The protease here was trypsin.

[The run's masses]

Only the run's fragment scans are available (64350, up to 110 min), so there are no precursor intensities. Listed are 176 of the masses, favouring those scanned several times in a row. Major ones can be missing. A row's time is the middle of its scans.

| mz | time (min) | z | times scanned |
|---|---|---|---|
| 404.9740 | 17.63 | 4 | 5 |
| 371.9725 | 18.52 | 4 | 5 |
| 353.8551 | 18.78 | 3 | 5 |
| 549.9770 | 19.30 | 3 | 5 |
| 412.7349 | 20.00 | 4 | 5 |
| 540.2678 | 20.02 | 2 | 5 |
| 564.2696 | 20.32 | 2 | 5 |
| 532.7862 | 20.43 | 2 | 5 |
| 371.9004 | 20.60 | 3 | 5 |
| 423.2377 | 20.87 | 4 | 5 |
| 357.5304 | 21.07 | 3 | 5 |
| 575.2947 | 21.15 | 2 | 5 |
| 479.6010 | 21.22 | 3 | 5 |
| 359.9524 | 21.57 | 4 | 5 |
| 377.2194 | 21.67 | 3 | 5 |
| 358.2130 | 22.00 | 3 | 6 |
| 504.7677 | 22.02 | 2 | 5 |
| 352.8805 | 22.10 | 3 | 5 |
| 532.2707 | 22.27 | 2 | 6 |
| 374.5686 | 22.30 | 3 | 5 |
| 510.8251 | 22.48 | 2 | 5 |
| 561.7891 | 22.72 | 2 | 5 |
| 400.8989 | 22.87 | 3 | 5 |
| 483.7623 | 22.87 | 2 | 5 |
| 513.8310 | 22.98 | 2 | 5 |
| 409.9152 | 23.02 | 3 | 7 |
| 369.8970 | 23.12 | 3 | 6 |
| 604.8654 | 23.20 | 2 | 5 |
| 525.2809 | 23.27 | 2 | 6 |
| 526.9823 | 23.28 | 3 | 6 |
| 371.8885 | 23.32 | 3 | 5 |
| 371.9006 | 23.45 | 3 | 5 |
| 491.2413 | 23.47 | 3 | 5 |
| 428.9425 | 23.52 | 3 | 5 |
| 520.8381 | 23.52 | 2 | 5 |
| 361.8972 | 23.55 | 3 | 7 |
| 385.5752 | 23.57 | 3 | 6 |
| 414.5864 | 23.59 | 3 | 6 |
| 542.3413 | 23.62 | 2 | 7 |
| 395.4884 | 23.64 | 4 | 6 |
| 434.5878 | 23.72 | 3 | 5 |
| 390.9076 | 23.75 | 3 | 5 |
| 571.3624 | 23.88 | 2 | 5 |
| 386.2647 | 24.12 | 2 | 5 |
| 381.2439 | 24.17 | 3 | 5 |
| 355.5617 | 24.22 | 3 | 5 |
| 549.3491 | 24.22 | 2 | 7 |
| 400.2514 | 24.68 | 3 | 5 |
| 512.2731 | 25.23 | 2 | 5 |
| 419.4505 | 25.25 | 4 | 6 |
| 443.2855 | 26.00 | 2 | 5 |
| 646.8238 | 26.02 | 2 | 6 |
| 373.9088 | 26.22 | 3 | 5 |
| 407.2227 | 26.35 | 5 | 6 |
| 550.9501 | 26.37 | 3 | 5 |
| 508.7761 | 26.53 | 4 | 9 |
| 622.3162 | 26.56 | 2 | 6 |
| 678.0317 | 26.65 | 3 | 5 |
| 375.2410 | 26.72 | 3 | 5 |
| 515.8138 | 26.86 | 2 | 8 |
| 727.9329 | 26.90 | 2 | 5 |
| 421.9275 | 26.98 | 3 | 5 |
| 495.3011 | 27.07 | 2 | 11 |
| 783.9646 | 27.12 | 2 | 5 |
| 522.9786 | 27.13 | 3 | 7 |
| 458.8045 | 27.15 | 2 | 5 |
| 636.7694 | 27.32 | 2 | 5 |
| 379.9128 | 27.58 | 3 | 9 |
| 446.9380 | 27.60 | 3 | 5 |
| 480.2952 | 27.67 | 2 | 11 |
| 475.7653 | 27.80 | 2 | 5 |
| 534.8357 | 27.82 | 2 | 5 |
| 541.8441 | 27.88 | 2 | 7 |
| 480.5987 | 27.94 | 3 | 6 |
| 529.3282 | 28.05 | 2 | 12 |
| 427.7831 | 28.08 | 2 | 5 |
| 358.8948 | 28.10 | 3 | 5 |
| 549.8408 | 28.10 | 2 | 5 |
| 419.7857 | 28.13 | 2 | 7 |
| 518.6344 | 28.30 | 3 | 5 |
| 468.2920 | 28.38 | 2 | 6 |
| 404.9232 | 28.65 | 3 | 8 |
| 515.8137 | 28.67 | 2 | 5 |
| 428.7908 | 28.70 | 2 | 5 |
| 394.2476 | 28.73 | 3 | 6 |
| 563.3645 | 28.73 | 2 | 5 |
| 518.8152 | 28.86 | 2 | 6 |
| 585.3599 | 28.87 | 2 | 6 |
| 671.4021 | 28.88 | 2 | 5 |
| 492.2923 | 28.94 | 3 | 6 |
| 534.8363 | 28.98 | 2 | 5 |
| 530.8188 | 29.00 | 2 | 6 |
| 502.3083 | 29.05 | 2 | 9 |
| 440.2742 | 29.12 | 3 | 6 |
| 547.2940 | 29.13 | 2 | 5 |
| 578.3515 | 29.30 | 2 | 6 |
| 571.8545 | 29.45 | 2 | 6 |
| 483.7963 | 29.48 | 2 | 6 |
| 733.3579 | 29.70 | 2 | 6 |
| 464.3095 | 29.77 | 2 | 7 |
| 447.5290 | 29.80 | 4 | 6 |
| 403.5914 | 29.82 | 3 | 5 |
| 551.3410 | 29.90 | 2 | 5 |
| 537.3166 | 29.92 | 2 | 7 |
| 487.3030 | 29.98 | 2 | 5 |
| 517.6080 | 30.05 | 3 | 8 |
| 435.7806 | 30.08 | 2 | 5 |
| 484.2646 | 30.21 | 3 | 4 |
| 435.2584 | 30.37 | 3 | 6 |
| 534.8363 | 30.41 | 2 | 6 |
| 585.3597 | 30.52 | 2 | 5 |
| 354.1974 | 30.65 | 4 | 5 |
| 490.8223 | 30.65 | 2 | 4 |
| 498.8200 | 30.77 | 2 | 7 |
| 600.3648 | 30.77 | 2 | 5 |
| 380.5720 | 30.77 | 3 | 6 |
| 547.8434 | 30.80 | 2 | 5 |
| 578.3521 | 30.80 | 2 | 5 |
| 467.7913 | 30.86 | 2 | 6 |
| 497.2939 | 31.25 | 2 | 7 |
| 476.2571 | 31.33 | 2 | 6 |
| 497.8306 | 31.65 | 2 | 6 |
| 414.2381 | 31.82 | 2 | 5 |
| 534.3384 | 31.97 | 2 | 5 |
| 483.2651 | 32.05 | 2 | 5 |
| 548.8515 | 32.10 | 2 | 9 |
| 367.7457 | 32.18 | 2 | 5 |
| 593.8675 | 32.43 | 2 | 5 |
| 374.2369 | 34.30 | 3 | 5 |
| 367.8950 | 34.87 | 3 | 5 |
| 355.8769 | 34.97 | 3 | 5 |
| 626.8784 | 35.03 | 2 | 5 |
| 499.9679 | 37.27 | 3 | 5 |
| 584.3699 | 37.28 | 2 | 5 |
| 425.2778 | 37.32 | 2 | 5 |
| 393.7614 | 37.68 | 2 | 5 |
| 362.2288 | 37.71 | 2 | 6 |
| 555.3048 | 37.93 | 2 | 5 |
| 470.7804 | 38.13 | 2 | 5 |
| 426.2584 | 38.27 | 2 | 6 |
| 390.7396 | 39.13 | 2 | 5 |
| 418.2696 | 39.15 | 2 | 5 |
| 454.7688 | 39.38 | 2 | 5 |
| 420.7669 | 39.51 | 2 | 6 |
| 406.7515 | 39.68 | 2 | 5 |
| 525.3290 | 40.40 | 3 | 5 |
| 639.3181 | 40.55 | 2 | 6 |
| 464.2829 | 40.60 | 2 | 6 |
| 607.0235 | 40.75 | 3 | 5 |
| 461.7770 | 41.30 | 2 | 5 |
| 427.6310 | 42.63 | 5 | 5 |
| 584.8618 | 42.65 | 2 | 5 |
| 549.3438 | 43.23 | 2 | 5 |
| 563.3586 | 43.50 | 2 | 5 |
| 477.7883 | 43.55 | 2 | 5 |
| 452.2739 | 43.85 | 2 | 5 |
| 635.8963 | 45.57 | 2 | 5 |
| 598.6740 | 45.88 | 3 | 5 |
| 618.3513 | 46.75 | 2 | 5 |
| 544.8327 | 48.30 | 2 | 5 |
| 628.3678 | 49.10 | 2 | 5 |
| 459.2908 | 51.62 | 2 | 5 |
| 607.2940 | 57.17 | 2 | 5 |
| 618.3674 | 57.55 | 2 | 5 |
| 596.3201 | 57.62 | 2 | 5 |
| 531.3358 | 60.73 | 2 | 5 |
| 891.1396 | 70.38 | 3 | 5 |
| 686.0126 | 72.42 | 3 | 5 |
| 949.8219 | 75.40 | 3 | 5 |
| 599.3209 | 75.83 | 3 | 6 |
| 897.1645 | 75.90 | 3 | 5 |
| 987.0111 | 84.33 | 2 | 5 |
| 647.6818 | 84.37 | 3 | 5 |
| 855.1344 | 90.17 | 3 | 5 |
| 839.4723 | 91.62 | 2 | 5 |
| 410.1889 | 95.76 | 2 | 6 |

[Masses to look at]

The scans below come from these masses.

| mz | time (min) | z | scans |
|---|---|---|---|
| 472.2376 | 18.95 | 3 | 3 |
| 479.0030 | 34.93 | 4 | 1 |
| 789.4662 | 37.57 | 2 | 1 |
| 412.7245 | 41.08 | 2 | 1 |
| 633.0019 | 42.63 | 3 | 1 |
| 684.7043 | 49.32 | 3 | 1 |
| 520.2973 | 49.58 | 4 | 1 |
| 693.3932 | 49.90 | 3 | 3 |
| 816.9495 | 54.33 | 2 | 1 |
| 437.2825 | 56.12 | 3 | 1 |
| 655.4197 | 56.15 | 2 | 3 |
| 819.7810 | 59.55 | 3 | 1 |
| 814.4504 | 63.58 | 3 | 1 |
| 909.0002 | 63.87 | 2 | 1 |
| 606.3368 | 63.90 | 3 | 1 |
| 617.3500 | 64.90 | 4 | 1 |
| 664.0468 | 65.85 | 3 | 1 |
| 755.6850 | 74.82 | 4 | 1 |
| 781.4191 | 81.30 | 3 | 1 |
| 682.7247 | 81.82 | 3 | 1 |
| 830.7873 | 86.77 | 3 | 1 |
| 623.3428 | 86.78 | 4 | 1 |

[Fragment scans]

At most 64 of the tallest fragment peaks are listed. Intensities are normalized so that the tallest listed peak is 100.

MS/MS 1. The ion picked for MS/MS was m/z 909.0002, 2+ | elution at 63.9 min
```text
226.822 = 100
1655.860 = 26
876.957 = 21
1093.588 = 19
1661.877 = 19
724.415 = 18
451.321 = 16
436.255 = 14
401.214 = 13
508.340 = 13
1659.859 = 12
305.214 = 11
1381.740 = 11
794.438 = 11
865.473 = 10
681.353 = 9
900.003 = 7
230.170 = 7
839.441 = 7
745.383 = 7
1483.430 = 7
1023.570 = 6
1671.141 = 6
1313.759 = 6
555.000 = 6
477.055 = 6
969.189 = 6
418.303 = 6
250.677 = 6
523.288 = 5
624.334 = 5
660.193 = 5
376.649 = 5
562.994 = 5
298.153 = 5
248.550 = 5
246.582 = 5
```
Match: (+304.21)-MSTGLALDSEGK(+304.21), very strong, 99%
Assigned peaks: b8 = 1093.588 | y4 = 724.415 | y1 = 451.321 | b1 = 436.255 | y2 = 508.340 | tag ion = 305.214 | y11 = 1381.740 | b5 = 794.438 | b6 = 865.473 | b4 = 681.353 | parent-H2O(2+) = 900.003 | y5 = 839.441 | y7 = 1023.570 | b2 = 523.288 | b3 = 624.334

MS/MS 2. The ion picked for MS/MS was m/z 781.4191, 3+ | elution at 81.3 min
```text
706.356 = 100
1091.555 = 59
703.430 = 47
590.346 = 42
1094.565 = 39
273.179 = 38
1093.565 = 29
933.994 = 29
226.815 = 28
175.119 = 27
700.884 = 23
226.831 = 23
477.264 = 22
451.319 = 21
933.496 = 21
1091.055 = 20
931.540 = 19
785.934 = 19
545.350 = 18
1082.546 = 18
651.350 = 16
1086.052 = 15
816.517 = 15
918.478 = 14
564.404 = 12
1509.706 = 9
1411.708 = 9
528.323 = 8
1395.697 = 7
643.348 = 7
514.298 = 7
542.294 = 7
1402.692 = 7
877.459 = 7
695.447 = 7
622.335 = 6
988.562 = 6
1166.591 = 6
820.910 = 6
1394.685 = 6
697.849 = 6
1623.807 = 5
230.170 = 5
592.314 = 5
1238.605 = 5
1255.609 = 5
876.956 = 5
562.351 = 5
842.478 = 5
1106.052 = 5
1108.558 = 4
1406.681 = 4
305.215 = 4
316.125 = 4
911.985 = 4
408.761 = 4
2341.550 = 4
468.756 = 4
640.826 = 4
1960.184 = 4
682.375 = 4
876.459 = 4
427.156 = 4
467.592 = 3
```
Match: (+304.21)-GDIIIDGGNTFFQDTIRR, very strong, 99%
Assigned peaks: y12(2+) = 706.356 | b4 = 703.430 | b3 = 590.346 | y4(2+) = 273.179 | y16(2+) M+1 = 933.994 | y1 = 175.119 | b2 = 477.264 | y16(2+) = 933.496 | b6 = 931.540 | y4 = 545.350 | b5 = 816.517 | y7-NH3 = 918.478 | y13-NH3 = 1509.706 | y12 = 1411.708 | y4-NH3 = 528.323 | y12-NH3 M+1 = 1395.697 | y5-NH3 = 643.348 | y15(2+) M+1 = 877.459 | b7 = 988.562 | y9-NH3 = 1166.591 | y12-NH3 = 1394.685 | y12-NH3(2+) = 697.849 | y9(2+) = 592.314 | y15(2+) = 876.956 | a3 = 562.351 | tag ion = 305.215 | y10-NH3(2+) = 640.826

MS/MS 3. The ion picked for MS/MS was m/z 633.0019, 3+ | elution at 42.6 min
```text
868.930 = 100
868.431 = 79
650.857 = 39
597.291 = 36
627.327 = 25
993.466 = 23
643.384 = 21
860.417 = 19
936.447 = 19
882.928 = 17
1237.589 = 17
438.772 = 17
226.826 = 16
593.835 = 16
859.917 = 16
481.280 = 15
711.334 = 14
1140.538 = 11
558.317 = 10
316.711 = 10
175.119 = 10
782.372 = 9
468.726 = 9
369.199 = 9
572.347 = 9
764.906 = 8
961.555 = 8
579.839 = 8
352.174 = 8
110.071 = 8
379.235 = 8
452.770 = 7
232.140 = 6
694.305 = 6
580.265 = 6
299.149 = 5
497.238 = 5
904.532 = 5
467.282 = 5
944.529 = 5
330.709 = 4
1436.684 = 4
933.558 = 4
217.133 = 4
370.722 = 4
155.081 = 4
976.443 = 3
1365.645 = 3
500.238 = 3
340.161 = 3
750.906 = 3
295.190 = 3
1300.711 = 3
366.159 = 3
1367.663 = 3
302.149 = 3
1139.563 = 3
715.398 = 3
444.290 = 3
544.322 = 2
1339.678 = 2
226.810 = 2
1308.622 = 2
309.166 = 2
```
Match: (+304.21)-RAGAPFGPGANPMHGR, very strong, 99%
Assigned peaks: b11(2+) = 650.857 | y5 = 597.291 | parent-NH3(3+) = 627.327 | y10 = 993.466 | b4-NH3 = 643.384 | y9 = 936.447 | y12 = 1237.589 | b10(2+) = 593.835 | b7(2+) = 481.280 | y6 = 711.334 | y11 = 1140.538 | b9(2+) = 558.317 | y1 = 175.119 | y7 = 782.372 | y9(2+) = 468.726 | y3 = 369.199 | b3-NH3 = 572.347 | b13(2+) = 764.906 | b7 = 961.555 | y3-NH3 = 352.174 | Imm-H = 110.071 | b5(2+) = 379.235 | b6(2+) = 452.770 | y2 = 232.140 | y6-NH3 = 694.305 | y5-NH3 = 580.265 | y5(2+) = 299.149 | y10(2+) = 497.238 | b6 = 904.532 | b7-NH3 = 944.529 | b4(2+) = 330.709 | y15 = 1436.684 | a7 = 933.558 | b5-NH3(2+) = 370.722 | internal-GP = 155.081 | y10-NH3 = 976.443 | y14 = 1365.645 | y4 = 500.238 | internal-PGAN = 340.161 | b3(2+) = 295.190 | b11 = 1300.711 | internal-PMH = 366.159 | internal-PFG = 302.149 | y13 = 1308.622

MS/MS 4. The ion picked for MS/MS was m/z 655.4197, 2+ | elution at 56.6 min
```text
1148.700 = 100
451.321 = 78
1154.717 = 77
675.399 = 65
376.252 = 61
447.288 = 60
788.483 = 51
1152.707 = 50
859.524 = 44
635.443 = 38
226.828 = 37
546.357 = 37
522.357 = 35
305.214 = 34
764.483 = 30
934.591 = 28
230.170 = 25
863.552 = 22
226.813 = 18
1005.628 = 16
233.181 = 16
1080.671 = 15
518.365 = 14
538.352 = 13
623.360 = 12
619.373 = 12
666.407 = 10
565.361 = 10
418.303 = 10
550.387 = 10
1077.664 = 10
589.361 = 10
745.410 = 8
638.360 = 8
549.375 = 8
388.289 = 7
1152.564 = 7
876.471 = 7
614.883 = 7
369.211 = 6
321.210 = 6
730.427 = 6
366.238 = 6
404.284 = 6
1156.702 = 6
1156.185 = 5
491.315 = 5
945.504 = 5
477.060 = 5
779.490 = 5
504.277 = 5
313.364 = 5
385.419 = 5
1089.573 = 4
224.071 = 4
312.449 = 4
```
Match: (+304.21)-AAVELAK(+304.21), very strong, 99%
Assigned peaks: y1 = 451.321 | b4 = 675.399 | b1 = 376.252 | b2 = 447.288 | b5 = 788.483 | b6 = 859.524 | y3 = 635.443 | b3 = 546.357 | y2 = 522.357 | tag ion = 305.214 | y4 = 764.483 | y6 = 934.591 | y5 = 863.552 | a3 = 518.365

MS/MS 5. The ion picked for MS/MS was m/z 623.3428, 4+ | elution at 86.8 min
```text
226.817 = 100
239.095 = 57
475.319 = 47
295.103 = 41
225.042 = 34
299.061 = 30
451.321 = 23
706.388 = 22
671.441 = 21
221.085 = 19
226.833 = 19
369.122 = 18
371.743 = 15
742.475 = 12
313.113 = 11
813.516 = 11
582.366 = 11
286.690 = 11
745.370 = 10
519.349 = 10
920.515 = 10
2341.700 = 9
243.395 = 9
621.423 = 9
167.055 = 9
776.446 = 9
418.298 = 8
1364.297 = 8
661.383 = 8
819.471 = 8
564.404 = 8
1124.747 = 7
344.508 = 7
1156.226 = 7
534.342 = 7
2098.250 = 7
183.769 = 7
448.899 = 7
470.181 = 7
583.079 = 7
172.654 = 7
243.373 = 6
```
Match: (+304.21)-GIPVAAVTEENANTIGDFIVR, weak, 45%; alternatively (+304.21)-GIPVAAVTEENANTIGDFLVR, weak, 45%
The sequence fits with Ile and with Leu.
Assigned peaks for the leading candidate: b2 = 475.319 | y6 = 706.388 | b4 = 671.441 | b5 = 742.475 | b6 = 813.516 | y8 = 920.515 | y7 = 819.471 | y4 = 534.342

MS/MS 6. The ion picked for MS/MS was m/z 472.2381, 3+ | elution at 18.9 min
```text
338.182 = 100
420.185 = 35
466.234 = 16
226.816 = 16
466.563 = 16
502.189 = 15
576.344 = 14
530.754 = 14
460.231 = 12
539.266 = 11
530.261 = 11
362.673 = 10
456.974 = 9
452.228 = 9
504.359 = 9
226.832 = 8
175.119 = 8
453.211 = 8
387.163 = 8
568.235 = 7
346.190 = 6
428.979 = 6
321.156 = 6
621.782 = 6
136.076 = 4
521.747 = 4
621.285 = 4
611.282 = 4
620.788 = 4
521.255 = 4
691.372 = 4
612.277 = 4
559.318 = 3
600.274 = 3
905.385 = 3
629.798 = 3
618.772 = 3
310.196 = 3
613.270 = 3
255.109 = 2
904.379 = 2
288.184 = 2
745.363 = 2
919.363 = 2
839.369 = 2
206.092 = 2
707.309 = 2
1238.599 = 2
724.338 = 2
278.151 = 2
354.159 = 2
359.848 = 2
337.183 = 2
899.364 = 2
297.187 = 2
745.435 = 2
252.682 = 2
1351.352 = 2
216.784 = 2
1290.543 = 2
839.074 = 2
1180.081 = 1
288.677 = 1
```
Match: (+304.21)-RDDRDDYR, very strong, 99%
Assigned peaks: y2 = 338.182 | y6(2+) = 420.185 | parent-H2O(3+) = 466.234 | parent-NH3(3+) = 466.563 | internal-DDRD = 502.189 | b2 = 576.344 | b6-NH3(2+) = 530.754 | b6(2+) = 539.266 | b6-H2O(2+) = 530.261 | y5(2+) = 362.673 | y1 = 175.119 | y3 = 453.211 | internal-DDR = 387.163 | y4 = 568.235 | b3(2+) = 346.190 | y2-NH3 = 321.156 | b7(2+) M+2 = 621.782 | Imm-Y = 136.076 | b7(2+) M+1 = 621.285 | b7(2+) = 620.788 | b3 = 691.372 | b7-NH3(2+) = 612.277 | b2-NH3 = 559.318 | y6 = 839.369 | y5-NH3 = 707.309 | y5 = 724.338 | y5-NH3(2+) = 354.159 | b3-H2O(2+) = 337.183 | b2(2+) = 288.677

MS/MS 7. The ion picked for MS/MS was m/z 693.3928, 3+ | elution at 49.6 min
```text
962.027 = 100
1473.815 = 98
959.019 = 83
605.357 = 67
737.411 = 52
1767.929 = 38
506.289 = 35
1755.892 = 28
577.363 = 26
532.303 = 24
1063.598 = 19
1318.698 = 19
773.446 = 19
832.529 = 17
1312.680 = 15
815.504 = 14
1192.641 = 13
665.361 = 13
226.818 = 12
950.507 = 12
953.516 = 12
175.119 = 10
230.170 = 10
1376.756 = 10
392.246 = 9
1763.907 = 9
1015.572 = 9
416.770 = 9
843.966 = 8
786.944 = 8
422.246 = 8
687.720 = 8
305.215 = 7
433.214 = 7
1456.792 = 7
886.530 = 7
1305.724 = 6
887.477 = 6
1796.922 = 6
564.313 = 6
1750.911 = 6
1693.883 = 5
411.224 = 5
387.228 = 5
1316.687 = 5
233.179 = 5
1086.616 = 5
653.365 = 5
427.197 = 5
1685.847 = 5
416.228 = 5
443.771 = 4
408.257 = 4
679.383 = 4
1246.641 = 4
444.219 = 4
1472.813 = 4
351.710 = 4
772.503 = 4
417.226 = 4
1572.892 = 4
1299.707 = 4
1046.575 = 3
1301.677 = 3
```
Match: (+304.21)-SNVPALEAC(+57.02)PQK(+304.21)R, very strong, 99%
Assigned peaks: y10 = 1473.815 | b3 = 605.357 | y10(2+) = 737.411 | b2 = 506.289 | a3 = 577.363 | y6(2+) = 532.303 | y6 = 1063.598 | b5 = 773.446 | y4 = 832.529 | y4-NH3 = 815.504 | y7 = 1192.641 | y1 = 175.119 | y9 = 1376.756 | b1 = 392.246 | b7 = 1015.572 | y4(2+) = 416.770 | y12(2+) = 843.966 | y11(2+) = 786.944 | parent-NH3(3+) = 687.720 | tag ion = 305.215 | y10-NH3 = 1456.792 | b6 = 886.530 | y8 = 1305.724 | internal-PALE = 411.224 | b8 = 1086.616 | y8(2+) = 653.365 | y4-NH3(2+) = 408.257 | b9 = 1246.641 | y11 = 1572.892 | y6-NH3 = 1046.575

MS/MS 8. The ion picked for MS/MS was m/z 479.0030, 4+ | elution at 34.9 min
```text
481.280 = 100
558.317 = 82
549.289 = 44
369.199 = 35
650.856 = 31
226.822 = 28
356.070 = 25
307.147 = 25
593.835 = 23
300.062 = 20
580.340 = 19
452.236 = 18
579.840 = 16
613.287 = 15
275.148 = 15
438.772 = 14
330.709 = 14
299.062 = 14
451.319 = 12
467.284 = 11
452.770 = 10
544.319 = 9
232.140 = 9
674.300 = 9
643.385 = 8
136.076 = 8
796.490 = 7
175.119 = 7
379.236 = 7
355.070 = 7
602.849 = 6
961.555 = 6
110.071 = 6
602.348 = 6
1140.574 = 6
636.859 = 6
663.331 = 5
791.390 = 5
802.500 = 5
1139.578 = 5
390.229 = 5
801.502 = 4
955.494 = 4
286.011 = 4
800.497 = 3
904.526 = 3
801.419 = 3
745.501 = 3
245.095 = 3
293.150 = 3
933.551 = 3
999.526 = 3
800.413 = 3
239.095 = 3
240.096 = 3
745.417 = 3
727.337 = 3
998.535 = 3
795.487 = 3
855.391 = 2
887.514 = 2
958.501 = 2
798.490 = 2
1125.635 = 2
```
Against scan 3, this peptide measures about 16.00 Da heavier. Recurring here: that scan's b7, b7(2+), b9(2+), b10(2+), b11(2+), y1, y2 and y3. Moved by the same mass, divided by the ion's charge: that scan's y5 to 613.287, y5(2+) to 307.147, y6 to 727.337.
Match: (+304.21)-RAGAPFGPGANPM(+15.99)HGR, very strong, 99%
Assigned peaks: b7(2+) = 481.280 | b9(2+) = 558.317 | y5-CH4SO = 549.289 | y3 = 369.199 | b11(2+) = 650.856 | y5(2+) = 307.147 | b10(2+) = 593.835 | y4-CH4SO = 452.236 | y5 = 613.287 | y5-CH4SO(2+) = 275.148 | b4(2+) = 330.709 | b6(2+) = 452.770 | y2 = 232.140 | b4-NH3 = 643.385 | y1 = 175.119 | b5(2+) = 379.236 | b7 = 961.555 | Imm-H = 110.071 | y6-CH4SO = 663.331 | y8-CH4SO = 791.390 | b6 = 904.526 | internal-PM(+15.99) = 245.095 | y6 = 727.337 | y8 = 855.391

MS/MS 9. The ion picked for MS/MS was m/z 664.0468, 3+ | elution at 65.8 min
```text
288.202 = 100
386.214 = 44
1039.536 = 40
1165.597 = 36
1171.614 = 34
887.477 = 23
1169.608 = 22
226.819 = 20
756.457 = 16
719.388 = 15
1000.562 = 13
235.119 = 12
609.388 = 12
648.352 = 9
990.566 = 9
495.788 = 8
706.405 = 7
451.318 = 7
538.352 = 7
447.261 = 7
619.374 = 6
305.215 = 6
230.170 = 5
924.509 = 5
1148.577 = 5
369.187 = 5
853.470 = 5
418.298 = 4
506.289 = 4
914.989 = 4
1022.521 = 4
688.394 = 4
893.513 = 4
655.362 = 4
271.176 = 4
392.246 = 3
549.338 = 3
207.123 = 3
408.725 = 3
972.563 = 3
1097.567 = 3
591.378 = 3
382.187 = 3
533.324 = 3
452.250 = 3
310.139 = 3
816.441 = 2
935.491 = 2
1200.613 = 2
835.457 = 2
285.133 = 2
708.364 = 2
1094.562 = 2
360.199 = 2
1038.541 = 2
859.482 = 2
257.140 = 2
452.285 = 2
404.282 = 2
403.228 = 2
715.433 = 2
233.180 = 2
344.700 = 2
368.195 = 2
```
Match: (+304.21)-VEDAPAIPHFASK(+304.21), very strong, 99%
Assigned peaks: b6 = 887.477 | y4 = 756.457 | b4 = 719.388 | b7 = 1000.562 | y3 = 609.388 | b3 = 648.352 | y6 = 990.566 | y6(2+) = 495.788 | y1 = 451.318 | y2 = 538.352 | y5(2+) = 447.261 | tag ion = 305.215 | y5 = 893.513 | y6-H2O = 972.563 | y3-H2O = 591.378 | internal-PHF = 382.187 | b2 = 533.324 | b5 = 816.441 | a6 = 859.482 | b1 = 404.282

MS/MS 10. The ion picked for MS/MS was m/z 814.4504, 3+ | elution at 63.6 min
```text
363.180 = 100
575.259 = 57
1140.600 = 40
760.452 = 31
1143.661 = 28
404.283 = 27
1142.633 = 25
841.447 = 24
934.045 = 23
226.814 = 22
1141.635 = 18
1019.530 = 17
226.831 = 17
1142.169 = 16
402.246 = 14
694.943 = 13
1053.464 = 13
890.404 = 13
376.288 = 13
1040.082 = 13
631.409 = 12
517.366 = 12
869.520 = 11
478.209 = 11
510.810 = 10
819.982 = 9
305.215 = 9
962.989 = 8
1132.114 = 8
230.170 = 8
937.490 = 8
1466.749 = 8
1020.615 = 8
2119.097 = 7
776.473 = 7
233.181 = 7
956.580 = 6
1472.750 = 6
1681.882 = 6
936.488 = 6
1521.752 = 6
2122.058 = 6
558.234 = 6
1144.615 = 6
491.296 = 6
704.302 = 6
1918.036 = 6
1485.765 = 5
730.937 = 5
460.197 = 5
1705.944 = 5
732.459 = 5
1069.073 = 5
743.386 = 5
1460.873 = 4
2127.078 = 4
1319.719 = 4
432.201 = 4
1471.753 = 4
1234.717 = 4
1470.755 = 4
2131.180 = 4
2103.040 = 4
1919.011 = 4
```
Match: (+304.21)-VINEPVK(+304.21)YSVEPN(+0.98)GMR, very strong, 99%
Assigned peaks: y3 = 363.180 | y5 = 575.259 | b4 = 760.452 | b1 = 404.283 | y12(2+) = 841.447 | b11(2+) = 934.045 | y15(2+) = 1019.530 | b7(2+) = 694.943 | y9 = 1053.464 | y8 = 890.404 | a1 = 376.288 | b13(2+) = 1040.082 | b3 = 631.409 | b2 = 517.366 | b10(2+) = 869.520 | y4 = 478.209 | b9(2+) = 819.982 | tag ion = 305.215 | y14(2+) = 962.989 | b8(2+) = 776.473 | b6 = 956.580 | y12 = 1681.882 | y5-NH3 = 558.234 | y6 = 704.302 | y10 = 1485.765 | y4-H2O = 460.197 | a4 = 732.459 | y10(2+) = 743.386

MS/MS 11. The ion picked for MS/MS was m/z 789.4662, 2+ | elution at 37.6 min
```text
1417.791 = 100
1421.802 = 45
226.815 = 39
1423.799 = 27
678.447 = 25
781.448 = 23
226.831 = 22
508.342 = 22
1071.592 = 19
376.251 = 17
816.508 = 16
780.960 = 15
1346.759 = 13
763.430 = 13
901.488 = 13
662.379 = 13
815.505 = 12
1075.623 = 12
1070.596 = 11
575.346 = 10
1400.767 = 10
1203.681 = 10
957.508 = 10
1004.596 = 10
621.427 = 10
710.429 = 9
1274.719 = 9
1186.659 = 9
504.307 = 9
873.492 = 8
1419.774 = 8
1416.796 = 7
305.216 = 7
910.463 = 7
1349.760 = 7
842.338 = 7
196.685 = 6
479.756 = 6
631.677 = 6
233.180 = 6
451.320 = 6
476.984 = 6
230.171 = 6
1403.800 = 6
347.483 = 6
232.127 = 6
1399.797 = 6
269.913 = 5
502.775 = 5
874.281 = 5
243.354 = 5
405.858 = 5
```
Match: (+304.21)-AQASTHGIGK(+304.21), very strong, 99%
Assigned peaks: y4 = 678.447 | y2 = 508.342 | b1 = 376.251 | parent-NH3(2+) = 780.960 | b5 = 763.430 | b4 = 662.379 | y5 = 815.505 | b8 = 1070.596 | b3 = 575.346 | b7 = 957.508 | y3 = 621.427 | b2 = 504.307 | tag ion = 305.216 | y1 = 451.320

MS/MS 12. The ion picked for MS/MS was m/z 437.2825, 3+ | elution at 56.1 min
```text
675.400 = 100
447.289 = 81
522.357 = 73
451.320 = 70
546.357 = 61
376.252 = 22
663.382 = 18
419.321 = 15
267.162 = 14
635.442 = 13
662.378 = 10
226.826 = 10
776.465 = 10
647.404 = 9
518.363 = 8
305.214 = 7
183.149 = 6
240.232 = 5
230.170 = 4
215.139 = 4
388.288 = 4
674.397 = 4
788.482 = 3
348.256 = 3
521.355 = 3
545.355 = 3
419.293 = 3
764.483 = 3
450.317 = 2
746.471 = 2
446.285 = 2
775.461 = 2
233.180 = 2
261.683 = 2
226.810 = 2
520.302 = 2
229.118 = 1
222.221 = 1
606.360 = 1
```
Same neutral mass as scan 4, at another charge and at about the same time. Recurring here: scan 4's b2, b3, b4, b5, y1, y2, y3 and y4.
Match: (+304.21)-AAVELAK(+304.21), very strong, 99%
Assigned peaks: b4 = 675.400 | b2 = 447.289 | y2 = 522.357 | y1 = 451.320 | b3 = 546.357 | b1 = 376.252 | y3 = 635.442 | a4 = 647.404 | a3 = 518.363 | tag ion = 305.214 | b5 = 788.482 | a1 = 348.256 | a2 = 419.293 | y4 = 764.483 | y4-H2O = 746.471 | y2(2+) = 261.683 | internal-VE = 229.118

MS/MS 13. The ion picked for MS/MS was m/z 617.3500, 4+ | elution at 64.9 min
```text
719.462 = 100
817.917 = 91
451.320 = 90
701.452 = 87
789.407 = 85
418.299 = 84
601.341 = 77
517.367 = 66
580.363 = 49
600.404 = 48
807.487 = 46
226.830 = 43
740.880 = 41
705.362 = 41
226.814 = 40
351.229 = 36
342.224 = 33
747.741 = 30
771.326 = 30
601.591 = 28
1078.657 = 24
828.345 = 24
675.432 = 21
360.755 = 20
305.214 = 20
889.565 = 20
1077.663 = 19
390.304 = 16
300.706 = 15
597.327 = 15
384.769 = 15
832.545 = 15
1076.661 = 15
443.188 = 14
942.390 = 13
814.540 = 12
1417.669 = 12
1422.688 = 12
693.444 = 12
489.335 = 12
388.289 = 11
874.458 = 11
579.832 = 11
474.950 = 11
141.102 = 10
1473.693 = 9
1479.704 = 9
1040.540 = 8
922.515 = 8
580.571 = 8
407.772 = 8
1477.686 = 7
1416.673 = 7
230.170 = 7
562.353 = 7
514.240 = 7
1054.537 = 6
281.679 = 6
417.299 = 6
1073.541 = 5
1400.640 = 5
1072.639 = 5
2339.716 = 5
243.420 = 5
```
Match: (+304.21)-IVTTLGPATDRDN(+0.98)NLEK(+304.21), strong, 95%
Assigned peaks: b4 = 719.462 | y12(2+) = 817.917 | y1 = 451.320 | b4-H2O = 701.452 | y11(2+) = 789.407 | b1 = 418.299 | b2 = 517.367 | y2 = 580.363 | b3-H2O = 600.404 | y4 = 807.487 | y10(2+) = 740.880 | y9(2+) = 705.362 | y3-H2O = 675.432 | tag ion = 305.214 | b6 = 889.565 | a1 = 390.304 | y7(2+) = 597.327 | b5 = 832.545 | b5-H2O = 814.540 | y3 = 693.444 | y13(2+) = 874.458 | y5 = 922.515 | y2-H2O = 562.353 | y2-H2O(2+) = 281.679

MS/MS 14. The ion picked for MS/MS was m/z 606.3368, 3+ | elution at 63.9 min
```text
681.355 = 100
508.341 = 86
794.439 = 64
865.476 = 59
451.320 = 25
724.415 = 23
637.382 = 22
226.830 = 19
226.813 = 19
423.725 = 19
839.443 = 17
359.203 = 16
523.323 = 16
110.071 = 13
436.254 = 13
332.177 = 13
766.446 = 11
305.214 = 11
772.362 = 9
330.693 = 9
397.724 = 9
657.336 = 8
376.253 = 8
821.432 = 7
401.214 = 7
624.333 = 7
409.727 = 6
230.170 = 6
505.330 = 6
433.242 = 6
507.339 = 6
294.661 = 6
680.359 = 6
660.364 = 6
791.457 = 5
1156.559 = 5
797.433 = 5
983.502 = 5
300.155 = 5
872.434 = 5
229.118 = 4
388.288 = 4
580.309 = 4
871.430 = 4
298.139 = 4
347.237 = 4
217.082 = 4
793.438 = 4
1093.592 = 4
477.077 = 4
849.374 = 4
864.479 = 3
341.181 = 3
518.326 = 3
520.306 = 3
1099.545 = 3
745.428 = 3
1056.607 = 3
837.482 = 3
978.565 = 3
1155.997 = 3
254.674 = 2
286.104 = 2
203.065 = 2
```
The same neutral mass as scan 1, at another charge and at about the same time. Shared peaks include that scan's b4, b5, b6, b8, y1, y2, y4 and y5.
Match: (+304.21)-MSTGLALDSEGK(+304.21), very strong, 99%
Assigned peaks: b4 = 681.355 | y2 = 508.341 | b5 = 794.439 | b6 = 865.476 | y1 = 451.320 | y4 = 724.415 | y3 = 637.382 | y5 = 839.443 | b1 = 436.254 | a5 = 766.446 | tag ion = 305.214 | y5-H2O = 821.432 | b3 = 624.333 | internal-ALD = 300.155 | internal-LD = 229.118 | internal-SE = 217.082 | b8 = 1093.592 | a6 = 837.482 | b7 = 978.565 | y2(2+) = 254.674 | internal-DS = 203.065
Further peaks fit a co-eluting peptide: (+304.21)-AFHGEVVDYATFR, 3+, precursor 605.98. Ions: b2 = 523.323 | y5 = 657.336 | y6 = 772.362 | y7 = 871.430 | y9 = 1099.545 | y10 = 1156.559

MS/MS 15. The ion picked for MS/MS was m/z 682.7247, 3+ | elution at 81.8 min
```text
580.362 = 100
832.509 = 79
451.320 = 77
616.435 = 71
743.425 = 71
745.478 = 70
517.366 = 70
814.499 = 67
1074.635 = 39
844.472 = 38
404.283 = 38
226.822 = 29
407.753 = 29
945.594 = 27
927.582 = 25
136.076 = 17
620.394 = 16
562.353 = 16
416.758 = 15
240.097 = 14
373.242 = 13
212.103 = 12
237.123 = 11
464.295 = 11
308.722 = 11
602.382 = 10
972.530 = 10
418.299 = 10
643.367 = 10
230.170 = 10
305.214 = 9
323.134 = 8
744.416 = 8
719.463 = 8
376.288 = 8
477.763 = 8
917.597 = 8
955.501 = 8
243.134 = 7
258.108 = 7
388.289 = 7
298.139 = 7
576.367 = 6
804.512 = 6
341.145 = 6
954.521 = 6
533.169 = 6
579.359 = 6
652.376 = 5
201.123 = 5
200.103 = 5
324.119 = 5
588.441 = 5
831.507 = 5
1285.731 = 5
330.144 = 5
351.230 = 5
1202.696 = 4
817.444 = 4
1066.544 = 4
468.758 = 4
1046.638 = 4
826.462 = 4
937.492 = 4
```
Match: (+304.21)-VLVESLEQTYEK(+304.21), very strong, 99%
Assigned peaks: y2 = 580.362 | b5 = 832.509 | y1 = 451.320 | b3 = 616.435 | y3 = 743.425 | b4 = 745.478 | b2 = 517.366 | b5-H2O = 814.499 | b7 = 1074.635 | y4 = 844.472 | b1 = 404.283 | b6 = 945.594 | b6-H2O = 927.582 | Imm-Y = 136.076 | y2-H2O = 562.353 | internal-EQ-H2O = 240.097 | y5 = 972.530 | tag ion = 305.214 | a1 = 376.288 | y5-H2O(2+) = 477.763 | a6 = 917.597 | y5-NH3 = 955.501 | internal-LE = 243.134 | internal-EQ = 258.108 | a5 = 804.512 | y5-H2O = 954.521 | internal-SL = 201.123 | a3 = 588.441 | b9-H2O = 1285.731 | b8 = 1202.696 | a7 = 1046.638 | y4-H2O = 826.462

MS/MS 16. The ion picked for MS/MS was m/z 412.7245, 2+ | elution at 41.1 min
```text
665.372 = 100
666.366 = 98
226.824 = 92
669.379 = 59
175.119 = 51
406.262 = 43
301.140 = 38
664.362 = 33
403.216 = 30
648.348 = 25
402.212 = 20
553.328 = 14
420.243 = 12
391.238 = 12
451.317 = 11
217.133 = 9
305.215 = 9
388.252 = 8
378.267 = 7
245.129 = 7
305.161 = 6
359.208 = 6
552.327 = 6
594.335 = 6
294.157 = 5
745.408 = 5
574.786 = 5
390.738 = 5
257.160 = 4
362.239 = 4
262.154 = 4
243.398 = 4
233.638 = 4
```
Match: unassigned

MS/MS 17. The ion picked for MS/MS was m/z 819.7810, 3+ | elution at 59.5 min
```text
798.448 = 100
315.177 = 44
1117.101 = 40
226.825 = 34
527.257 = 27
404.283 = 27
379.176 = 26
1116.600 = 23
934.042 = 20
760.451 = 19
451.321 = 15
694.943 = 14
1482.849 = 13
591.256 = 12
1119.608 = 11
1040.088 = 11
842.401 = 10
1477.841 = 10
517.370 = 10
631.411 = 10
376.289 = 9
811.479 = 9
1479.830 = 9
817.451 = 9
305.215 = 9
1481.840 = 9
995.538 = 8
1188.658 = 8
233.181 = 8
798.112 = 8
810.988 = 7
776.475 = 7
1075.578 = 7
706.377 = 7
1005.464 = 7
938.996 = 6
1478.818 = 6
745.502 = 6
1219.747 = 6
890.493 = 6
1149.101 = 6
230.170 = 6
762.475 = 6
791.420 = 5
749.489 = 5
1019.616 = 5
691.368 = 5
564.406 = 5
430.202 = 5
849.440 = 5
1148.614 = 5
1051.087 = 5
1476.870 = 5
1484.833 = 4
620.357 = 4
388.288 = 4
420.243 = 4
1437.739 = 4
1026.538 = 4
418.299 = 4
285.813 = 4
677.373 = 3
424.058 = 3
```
Against scan 10, this peptide measures about 15.99 Da heavier. Recurring here: scan 10's b1, b2, b3, b4, b7(2+), b8(2+), b11(2+) and b13(2+). Shifted by that mass, divided by the ion's charge: scan 10's y3 to 379.176, y5 to 591.256, y12(2+) to 849.440.
Match: (+304.21)-VINEPVK(+304.21)YSVEPN(+0.98)GM(+15.99)R, very strong, 99%
Assigned peaks: parent-CH4SO(3+) = 798.448 | y3-CH4SO = 315.177 | y5-CH4SO = 527.257 | b1 = 404.283 | y3 = 379.176 | b11(2+) = 934.042 | b4 = 760.451 | b7(2+) = 694.943 | y5 = 591.256 | b13(2+) = 1040.088 | y8-CH4SO = 842.401 | b2 = 517.370 | b3 = 631.411 | a1 = 376.289 | b9-NH3(2+) = 811.479 | y12-CH4SO(2+) = 817.451 | tag ion = 305.215 | b9-H2O(2+) = 810.988 | b8(2+) = 776.475 | y9-CH4SO = 1005.464 | y4-CH4SO = 430.202 | y12(2+) = 849.440

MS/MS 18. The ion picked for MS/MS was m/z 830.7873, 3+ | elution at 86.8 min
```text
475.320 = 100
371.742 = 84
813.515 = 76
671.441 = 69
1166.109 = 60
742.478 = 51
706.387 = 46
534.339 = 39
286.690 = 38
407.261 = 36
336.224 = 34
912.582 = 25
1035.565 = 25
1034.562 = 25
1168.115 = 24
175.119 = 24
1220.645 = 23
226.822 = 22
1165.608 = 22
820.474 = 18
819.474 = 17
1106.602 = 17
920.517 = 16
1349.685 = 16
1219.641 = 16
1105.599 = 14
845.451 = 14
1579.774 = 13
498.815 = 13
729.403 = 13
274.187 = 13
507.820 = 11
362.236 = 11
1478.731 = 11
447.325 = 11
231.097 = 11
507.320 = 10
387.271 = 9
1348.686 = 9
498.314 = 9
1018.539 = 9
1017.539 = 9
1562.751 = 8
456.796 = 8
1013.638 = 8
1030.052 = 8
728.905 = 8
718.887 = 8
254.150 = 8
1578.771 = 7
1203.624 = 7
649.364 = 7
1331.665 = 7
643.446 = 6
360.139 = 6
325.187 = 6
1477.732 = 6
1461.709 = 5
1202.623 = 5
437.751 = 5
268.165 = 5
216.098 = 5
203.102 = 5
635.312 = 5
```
Match: (+304.21)-GIPVAAVTEENANTIGDFIVR, weak, 50%; alternatively (+304.21)-GIPVAAVTEENANTIGDFLVR, weak, 50%
The sequence fits with Ile and with Leu.
Assigned peaks for the leading candidate: b2 = 475.320 | b6 = 813.515 | b4 = 671.441 | b5 = 742.478 | y6 = 706.387 | y4 = 534.339 | b7 = 912.582 | y9 M+1 = 1035.565 | y9 = 1034.562 | y1 = 175.119 | y11 M+1 = 1220.645 | y7 M+1 = 820.474 | y7 = 819.474 | y10 M+1 = 1106.602 | y8 = 920.517 | y11 = 1219.641 | y10 = 1105.599 | y14 M+1 = 1579.774 | y2 = 274.187 | b1 = 362.236 | a2 = 447.325 | internal-TE = 231.097 | y3 = 387.271 | y12 = 1348.686 | y9-NH3 M+1 = 1018.539 | y9-NH3 = 1017.539 | b8 = 1013.638 | y14 = 1578.771 | y11-NH3 M+1 = 1203.624 | y5 = 649.364 | y12-NH3 = 1331.665 | a4 = 643.446 | internal-TEE = 360.139 | y5(2+) = 325.187 | y13 = 1477.732 | y11-NH3 = 1202.623 | internal-PVA = 268.165 | internal-NT = 216.098 | internal-TE-CO = 203.102

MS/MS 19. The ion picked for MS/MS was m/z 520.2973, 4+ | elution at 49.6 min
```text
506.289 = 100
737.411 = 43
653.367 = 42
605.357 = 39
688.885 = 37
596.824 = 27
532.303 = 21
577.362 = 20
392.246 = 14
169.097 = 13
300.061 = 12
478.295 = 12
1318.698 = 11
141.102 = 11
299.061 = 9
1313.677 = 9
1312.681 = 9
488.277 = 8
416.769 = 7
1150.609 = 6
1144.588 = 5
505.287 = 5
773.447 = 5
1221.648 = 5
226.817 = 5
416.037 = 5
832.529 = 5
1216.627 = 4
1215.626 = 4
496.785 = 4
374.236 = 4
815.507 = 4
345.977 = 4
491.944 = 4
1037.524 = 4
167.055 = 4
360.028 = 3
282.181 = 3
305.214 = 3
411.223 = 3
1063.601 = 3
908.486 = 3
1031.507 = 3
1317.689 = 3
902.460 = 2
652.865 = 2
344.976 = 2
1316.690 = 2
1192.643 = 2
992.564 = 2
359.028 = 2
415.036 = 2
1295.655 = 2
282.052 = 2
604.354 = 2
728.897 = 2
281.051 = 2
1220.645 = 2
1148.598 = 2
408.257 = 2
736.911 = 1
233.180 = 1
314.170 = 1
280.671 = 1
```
Same neutral mass as scan 7, in a different charge state and at about the same time. The peaks in common include scan 7's b5, y4, y4(2+), y6, y6(2+), y7, y8(2+) and y10(2+).
Match: (+304.21)-SNVPALEAC(+57.02)PQK(+304.21)R, very strong, 99%
Assigned peaks: b2 = 506.289 | y10(2+) = 737.411 | y8(2+) = 653.367 | b3 = 605.357 | y9(2+) = 688.885 | y7(2+) = 596.824 | y6(2+) = 532.303 | a3 = 577.362 | b1 = 392.246 | internal-PA = 169.097 | a2 = 478.295 | internal-PA-CO = 141.102 | b2-H2O = 488.277 | y4(2+) = 416.769 | b5 = 773.447 | y4 = 832.529 | y5(2+) = 496.785 | y4-NH3 = 815.507 | y10(3+) = 491.944 | internal-PAL = 282.181 | tag ion = 305.214 | internal-PALE = 411.223 | y6 = 1063.601 | y7 = 1192.643 | y5 = 992.564 | y10-NH3(2+) = 728.897 | y4-NH3(2+) = 408.257 | internal-ALE = 314.170

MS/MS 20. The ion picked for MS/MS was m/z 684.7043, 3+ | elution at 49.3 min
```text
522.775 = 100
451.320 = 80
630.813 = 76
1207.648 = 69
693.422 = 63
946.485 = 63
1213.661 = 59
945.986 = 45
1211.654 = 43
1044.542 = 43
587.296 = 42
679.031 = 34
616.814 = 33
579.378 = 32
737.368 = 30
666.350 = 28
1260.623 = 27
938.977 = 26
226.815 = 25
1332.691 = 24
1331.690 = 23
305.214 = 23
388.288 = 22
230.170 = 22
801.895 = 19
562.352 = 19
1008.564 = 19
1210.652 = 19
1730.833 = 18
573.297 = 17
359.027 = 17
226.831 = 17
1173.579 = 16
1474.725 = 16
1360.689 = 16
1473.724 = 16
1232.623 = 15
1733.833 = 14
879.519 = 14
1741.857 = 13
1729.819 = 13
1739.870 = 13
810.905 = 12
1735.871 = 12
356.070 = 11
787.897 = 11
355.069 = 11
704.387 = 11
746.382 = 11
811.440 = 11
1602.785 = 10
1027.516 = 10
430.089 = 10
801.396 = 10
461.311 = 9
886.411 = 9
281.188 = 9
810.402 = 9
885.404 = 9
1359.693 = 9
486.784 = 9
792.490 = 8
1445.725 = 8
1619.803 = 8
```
Match: (+304.21)-RYGFTDESVNQK(+304.21), very strong, 99%
Assigned peaks: b6(2+) = 522.775 | y1 = 451.320 | b8(2+) = 630.813 | y3 = 693.422 | b6 = 1044.542 | b7(2+) = 587.296 | parent-NH3(3+) = 679.031 | y2 = 579.378 | b10(2+) = 737.368 | b8 = 1260.623 | a9 M+1 = 1332.691 | a9 = 1331.690 | tag ion = 305.214 | y2-NH3 = 562.352 | y6 = 1008.564 | b7 = 1173.579 | b10 M+1 = 1474.725 | b10 = 1473.724 | a8 = 1232.623 | y5 = 879.519 | b4-NH3 = 811.440 | b6-NH3 = 1027.516 | b11(2+) = 801.396 | b1 = 461.311 | b9 = 1359.693 | y4 = 792.490 | a10 = 1445.725

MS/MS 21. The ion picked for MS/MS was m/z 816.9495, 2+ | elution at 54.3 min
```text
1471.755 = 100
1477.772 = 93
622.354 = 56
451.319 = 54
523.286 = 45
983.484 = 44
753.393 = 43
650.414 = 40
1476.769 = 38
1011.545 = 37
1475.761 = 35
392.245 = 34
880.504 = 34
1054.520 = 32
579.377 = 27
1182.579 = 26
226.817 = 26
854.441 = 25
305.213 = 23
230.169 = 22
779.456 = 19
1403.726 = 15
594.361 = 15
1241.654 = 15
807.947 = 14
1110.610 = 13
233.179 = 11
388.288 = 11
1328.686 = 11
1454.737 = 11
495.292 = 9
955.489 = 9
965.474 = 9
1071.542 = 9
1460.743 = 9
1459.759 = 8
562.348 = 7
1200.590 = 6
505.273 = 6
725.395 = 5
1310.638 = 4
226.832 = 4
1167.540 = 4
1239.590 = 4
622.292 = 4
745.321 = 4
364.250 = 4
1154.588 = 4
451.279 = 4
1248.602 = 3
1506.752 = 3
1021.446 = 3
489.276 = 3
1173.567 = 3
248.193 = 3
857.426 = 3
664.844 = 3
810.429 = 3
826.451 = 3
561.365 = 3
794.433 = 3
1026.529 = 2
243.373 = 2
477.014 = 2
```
Match: (+304.21)-SMVMTEAQK(+304.21), very strong, 99%
Assigned peaks: b3 = 622.354 | y1 = 451.319 | b2 = 523.286 | b6 = 983.484 | b4 = 753.393 | y3 = 650.414 | y6 = 1011.545 | b1 = 392.245 | y5 = 880.504 | b7 = 1054.520 | y2 = 579.377 | b8 = 1182.579 | b5 = 854.441 | tag ion = 305.213 | y4 = 779.456 | a3 = 594.361 | y8 = 1241.654 | parent-H2O(2+) = 807.947 | y7 = 1110.610 | a2 = 495.292 | a6 = 955.489 | b6-H2O = 965.474 | y2-NH3 = 562.348 | b2-H2O = 505.273 | a4 = 725.395 | a1 = 364.250 | a8 = 1154.588 | a5 = 826.451 | y2-H2O = 561.365 | a7 = 1026.529

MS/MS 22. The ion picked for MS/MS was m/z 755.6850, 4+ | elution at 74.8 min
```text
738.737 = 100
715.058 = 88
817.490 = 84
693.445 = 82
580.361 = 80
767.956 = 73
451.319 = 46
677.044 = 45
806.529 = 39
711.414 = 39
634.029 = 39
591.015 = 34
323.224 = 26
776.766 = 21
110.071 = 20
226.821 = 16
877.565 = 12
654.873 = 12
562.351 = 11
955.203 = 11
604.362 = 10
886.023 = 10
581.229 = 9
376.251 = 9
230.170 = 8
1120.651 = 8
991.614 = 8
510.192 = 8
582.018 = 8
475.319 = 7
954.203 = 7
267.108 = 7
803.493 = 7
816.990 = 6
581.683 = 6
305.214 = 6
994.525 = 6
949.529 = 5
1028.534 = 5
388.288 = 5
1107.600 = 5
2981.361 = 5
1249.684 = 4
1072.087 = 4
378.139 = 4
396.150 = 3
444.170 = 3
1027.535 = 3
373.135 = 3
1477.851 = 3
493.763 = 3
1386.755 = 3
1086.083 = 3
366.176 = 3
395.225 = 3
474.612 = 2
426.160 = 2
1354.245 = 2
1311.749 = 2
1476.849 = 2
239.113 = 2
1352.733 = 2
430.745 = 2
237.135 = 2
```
Match: none found

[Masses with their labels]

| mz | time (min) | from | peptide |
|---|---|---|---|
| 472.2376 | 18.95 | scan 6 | (+304.21)-RDDRDDYR |
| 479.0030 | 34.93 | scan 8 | (+304.21)-RAGAPFGPGANPM(+15.99)HGR |
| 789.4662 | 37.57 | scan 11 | (+304.21)-AQASTHGIGK(+304.21) |
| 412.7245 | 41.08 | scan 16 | not assigned |
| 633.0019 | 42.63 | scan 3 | (+304.21)-RAGAPFGPGANPMHGR |
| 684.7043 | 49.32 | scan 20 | (+304.21)-RYGFTDESVNQK(+304.21) |
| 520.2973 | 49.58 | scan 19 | (+304.21)-SNVPALEAC(+57.02)PQK(+304.21)R |
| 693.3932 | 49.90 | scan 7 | (+304.21)-SNVPALEAC(+57.02)PQK(+304.21)R |
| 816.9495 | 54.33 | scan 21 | (+304.21)-SMVMTEAQK(+304.21) |
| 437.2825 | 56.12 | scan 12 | (+304.21)-AAVELAK(+304.21) |
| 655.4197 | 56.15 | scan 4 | (+304.21)-AAVELAK(+304.21) |
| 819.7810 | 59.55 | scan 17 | (+304.21)-VINEPVK(+304.21)YSVEPN(+0.98)GM(+15.99)R |
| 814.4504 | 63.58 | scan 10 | (+304.21)-VINEPVK(+304.21)YSVEPN(+0.98)GMR |
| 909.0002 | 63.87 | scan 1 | (+304.21)-MSTGLALDSEGK(+304.21) |
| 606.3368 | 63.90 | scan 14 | (+304.21)-MSTGLALDSEGK(+304.21) |
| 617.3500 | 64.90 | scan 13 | (+304.21)-IVTTLGPATDRDN(+0.98)NLEK(+304.21) |
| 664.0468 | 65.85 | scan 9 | (+304.21)-VEDAPAIPHFASK(+304.21) |
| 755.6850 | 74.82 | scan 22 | not assigned |
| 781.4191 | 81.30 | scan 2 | (+304.21)-GDIIIDGGNTFFQDTIRR |
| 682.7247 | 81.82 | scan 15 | (+304.21)-VLVESLEQTYEK(+304.21) |
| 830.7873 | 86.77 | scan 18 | (+304.21)-GIPVAAVTEENANTIGDFIVR (I or L uncertain) |
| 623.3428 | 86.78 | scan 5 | (+304.21)-GIPVAAVTEENANTIGDFIVR (I or L uncertain) |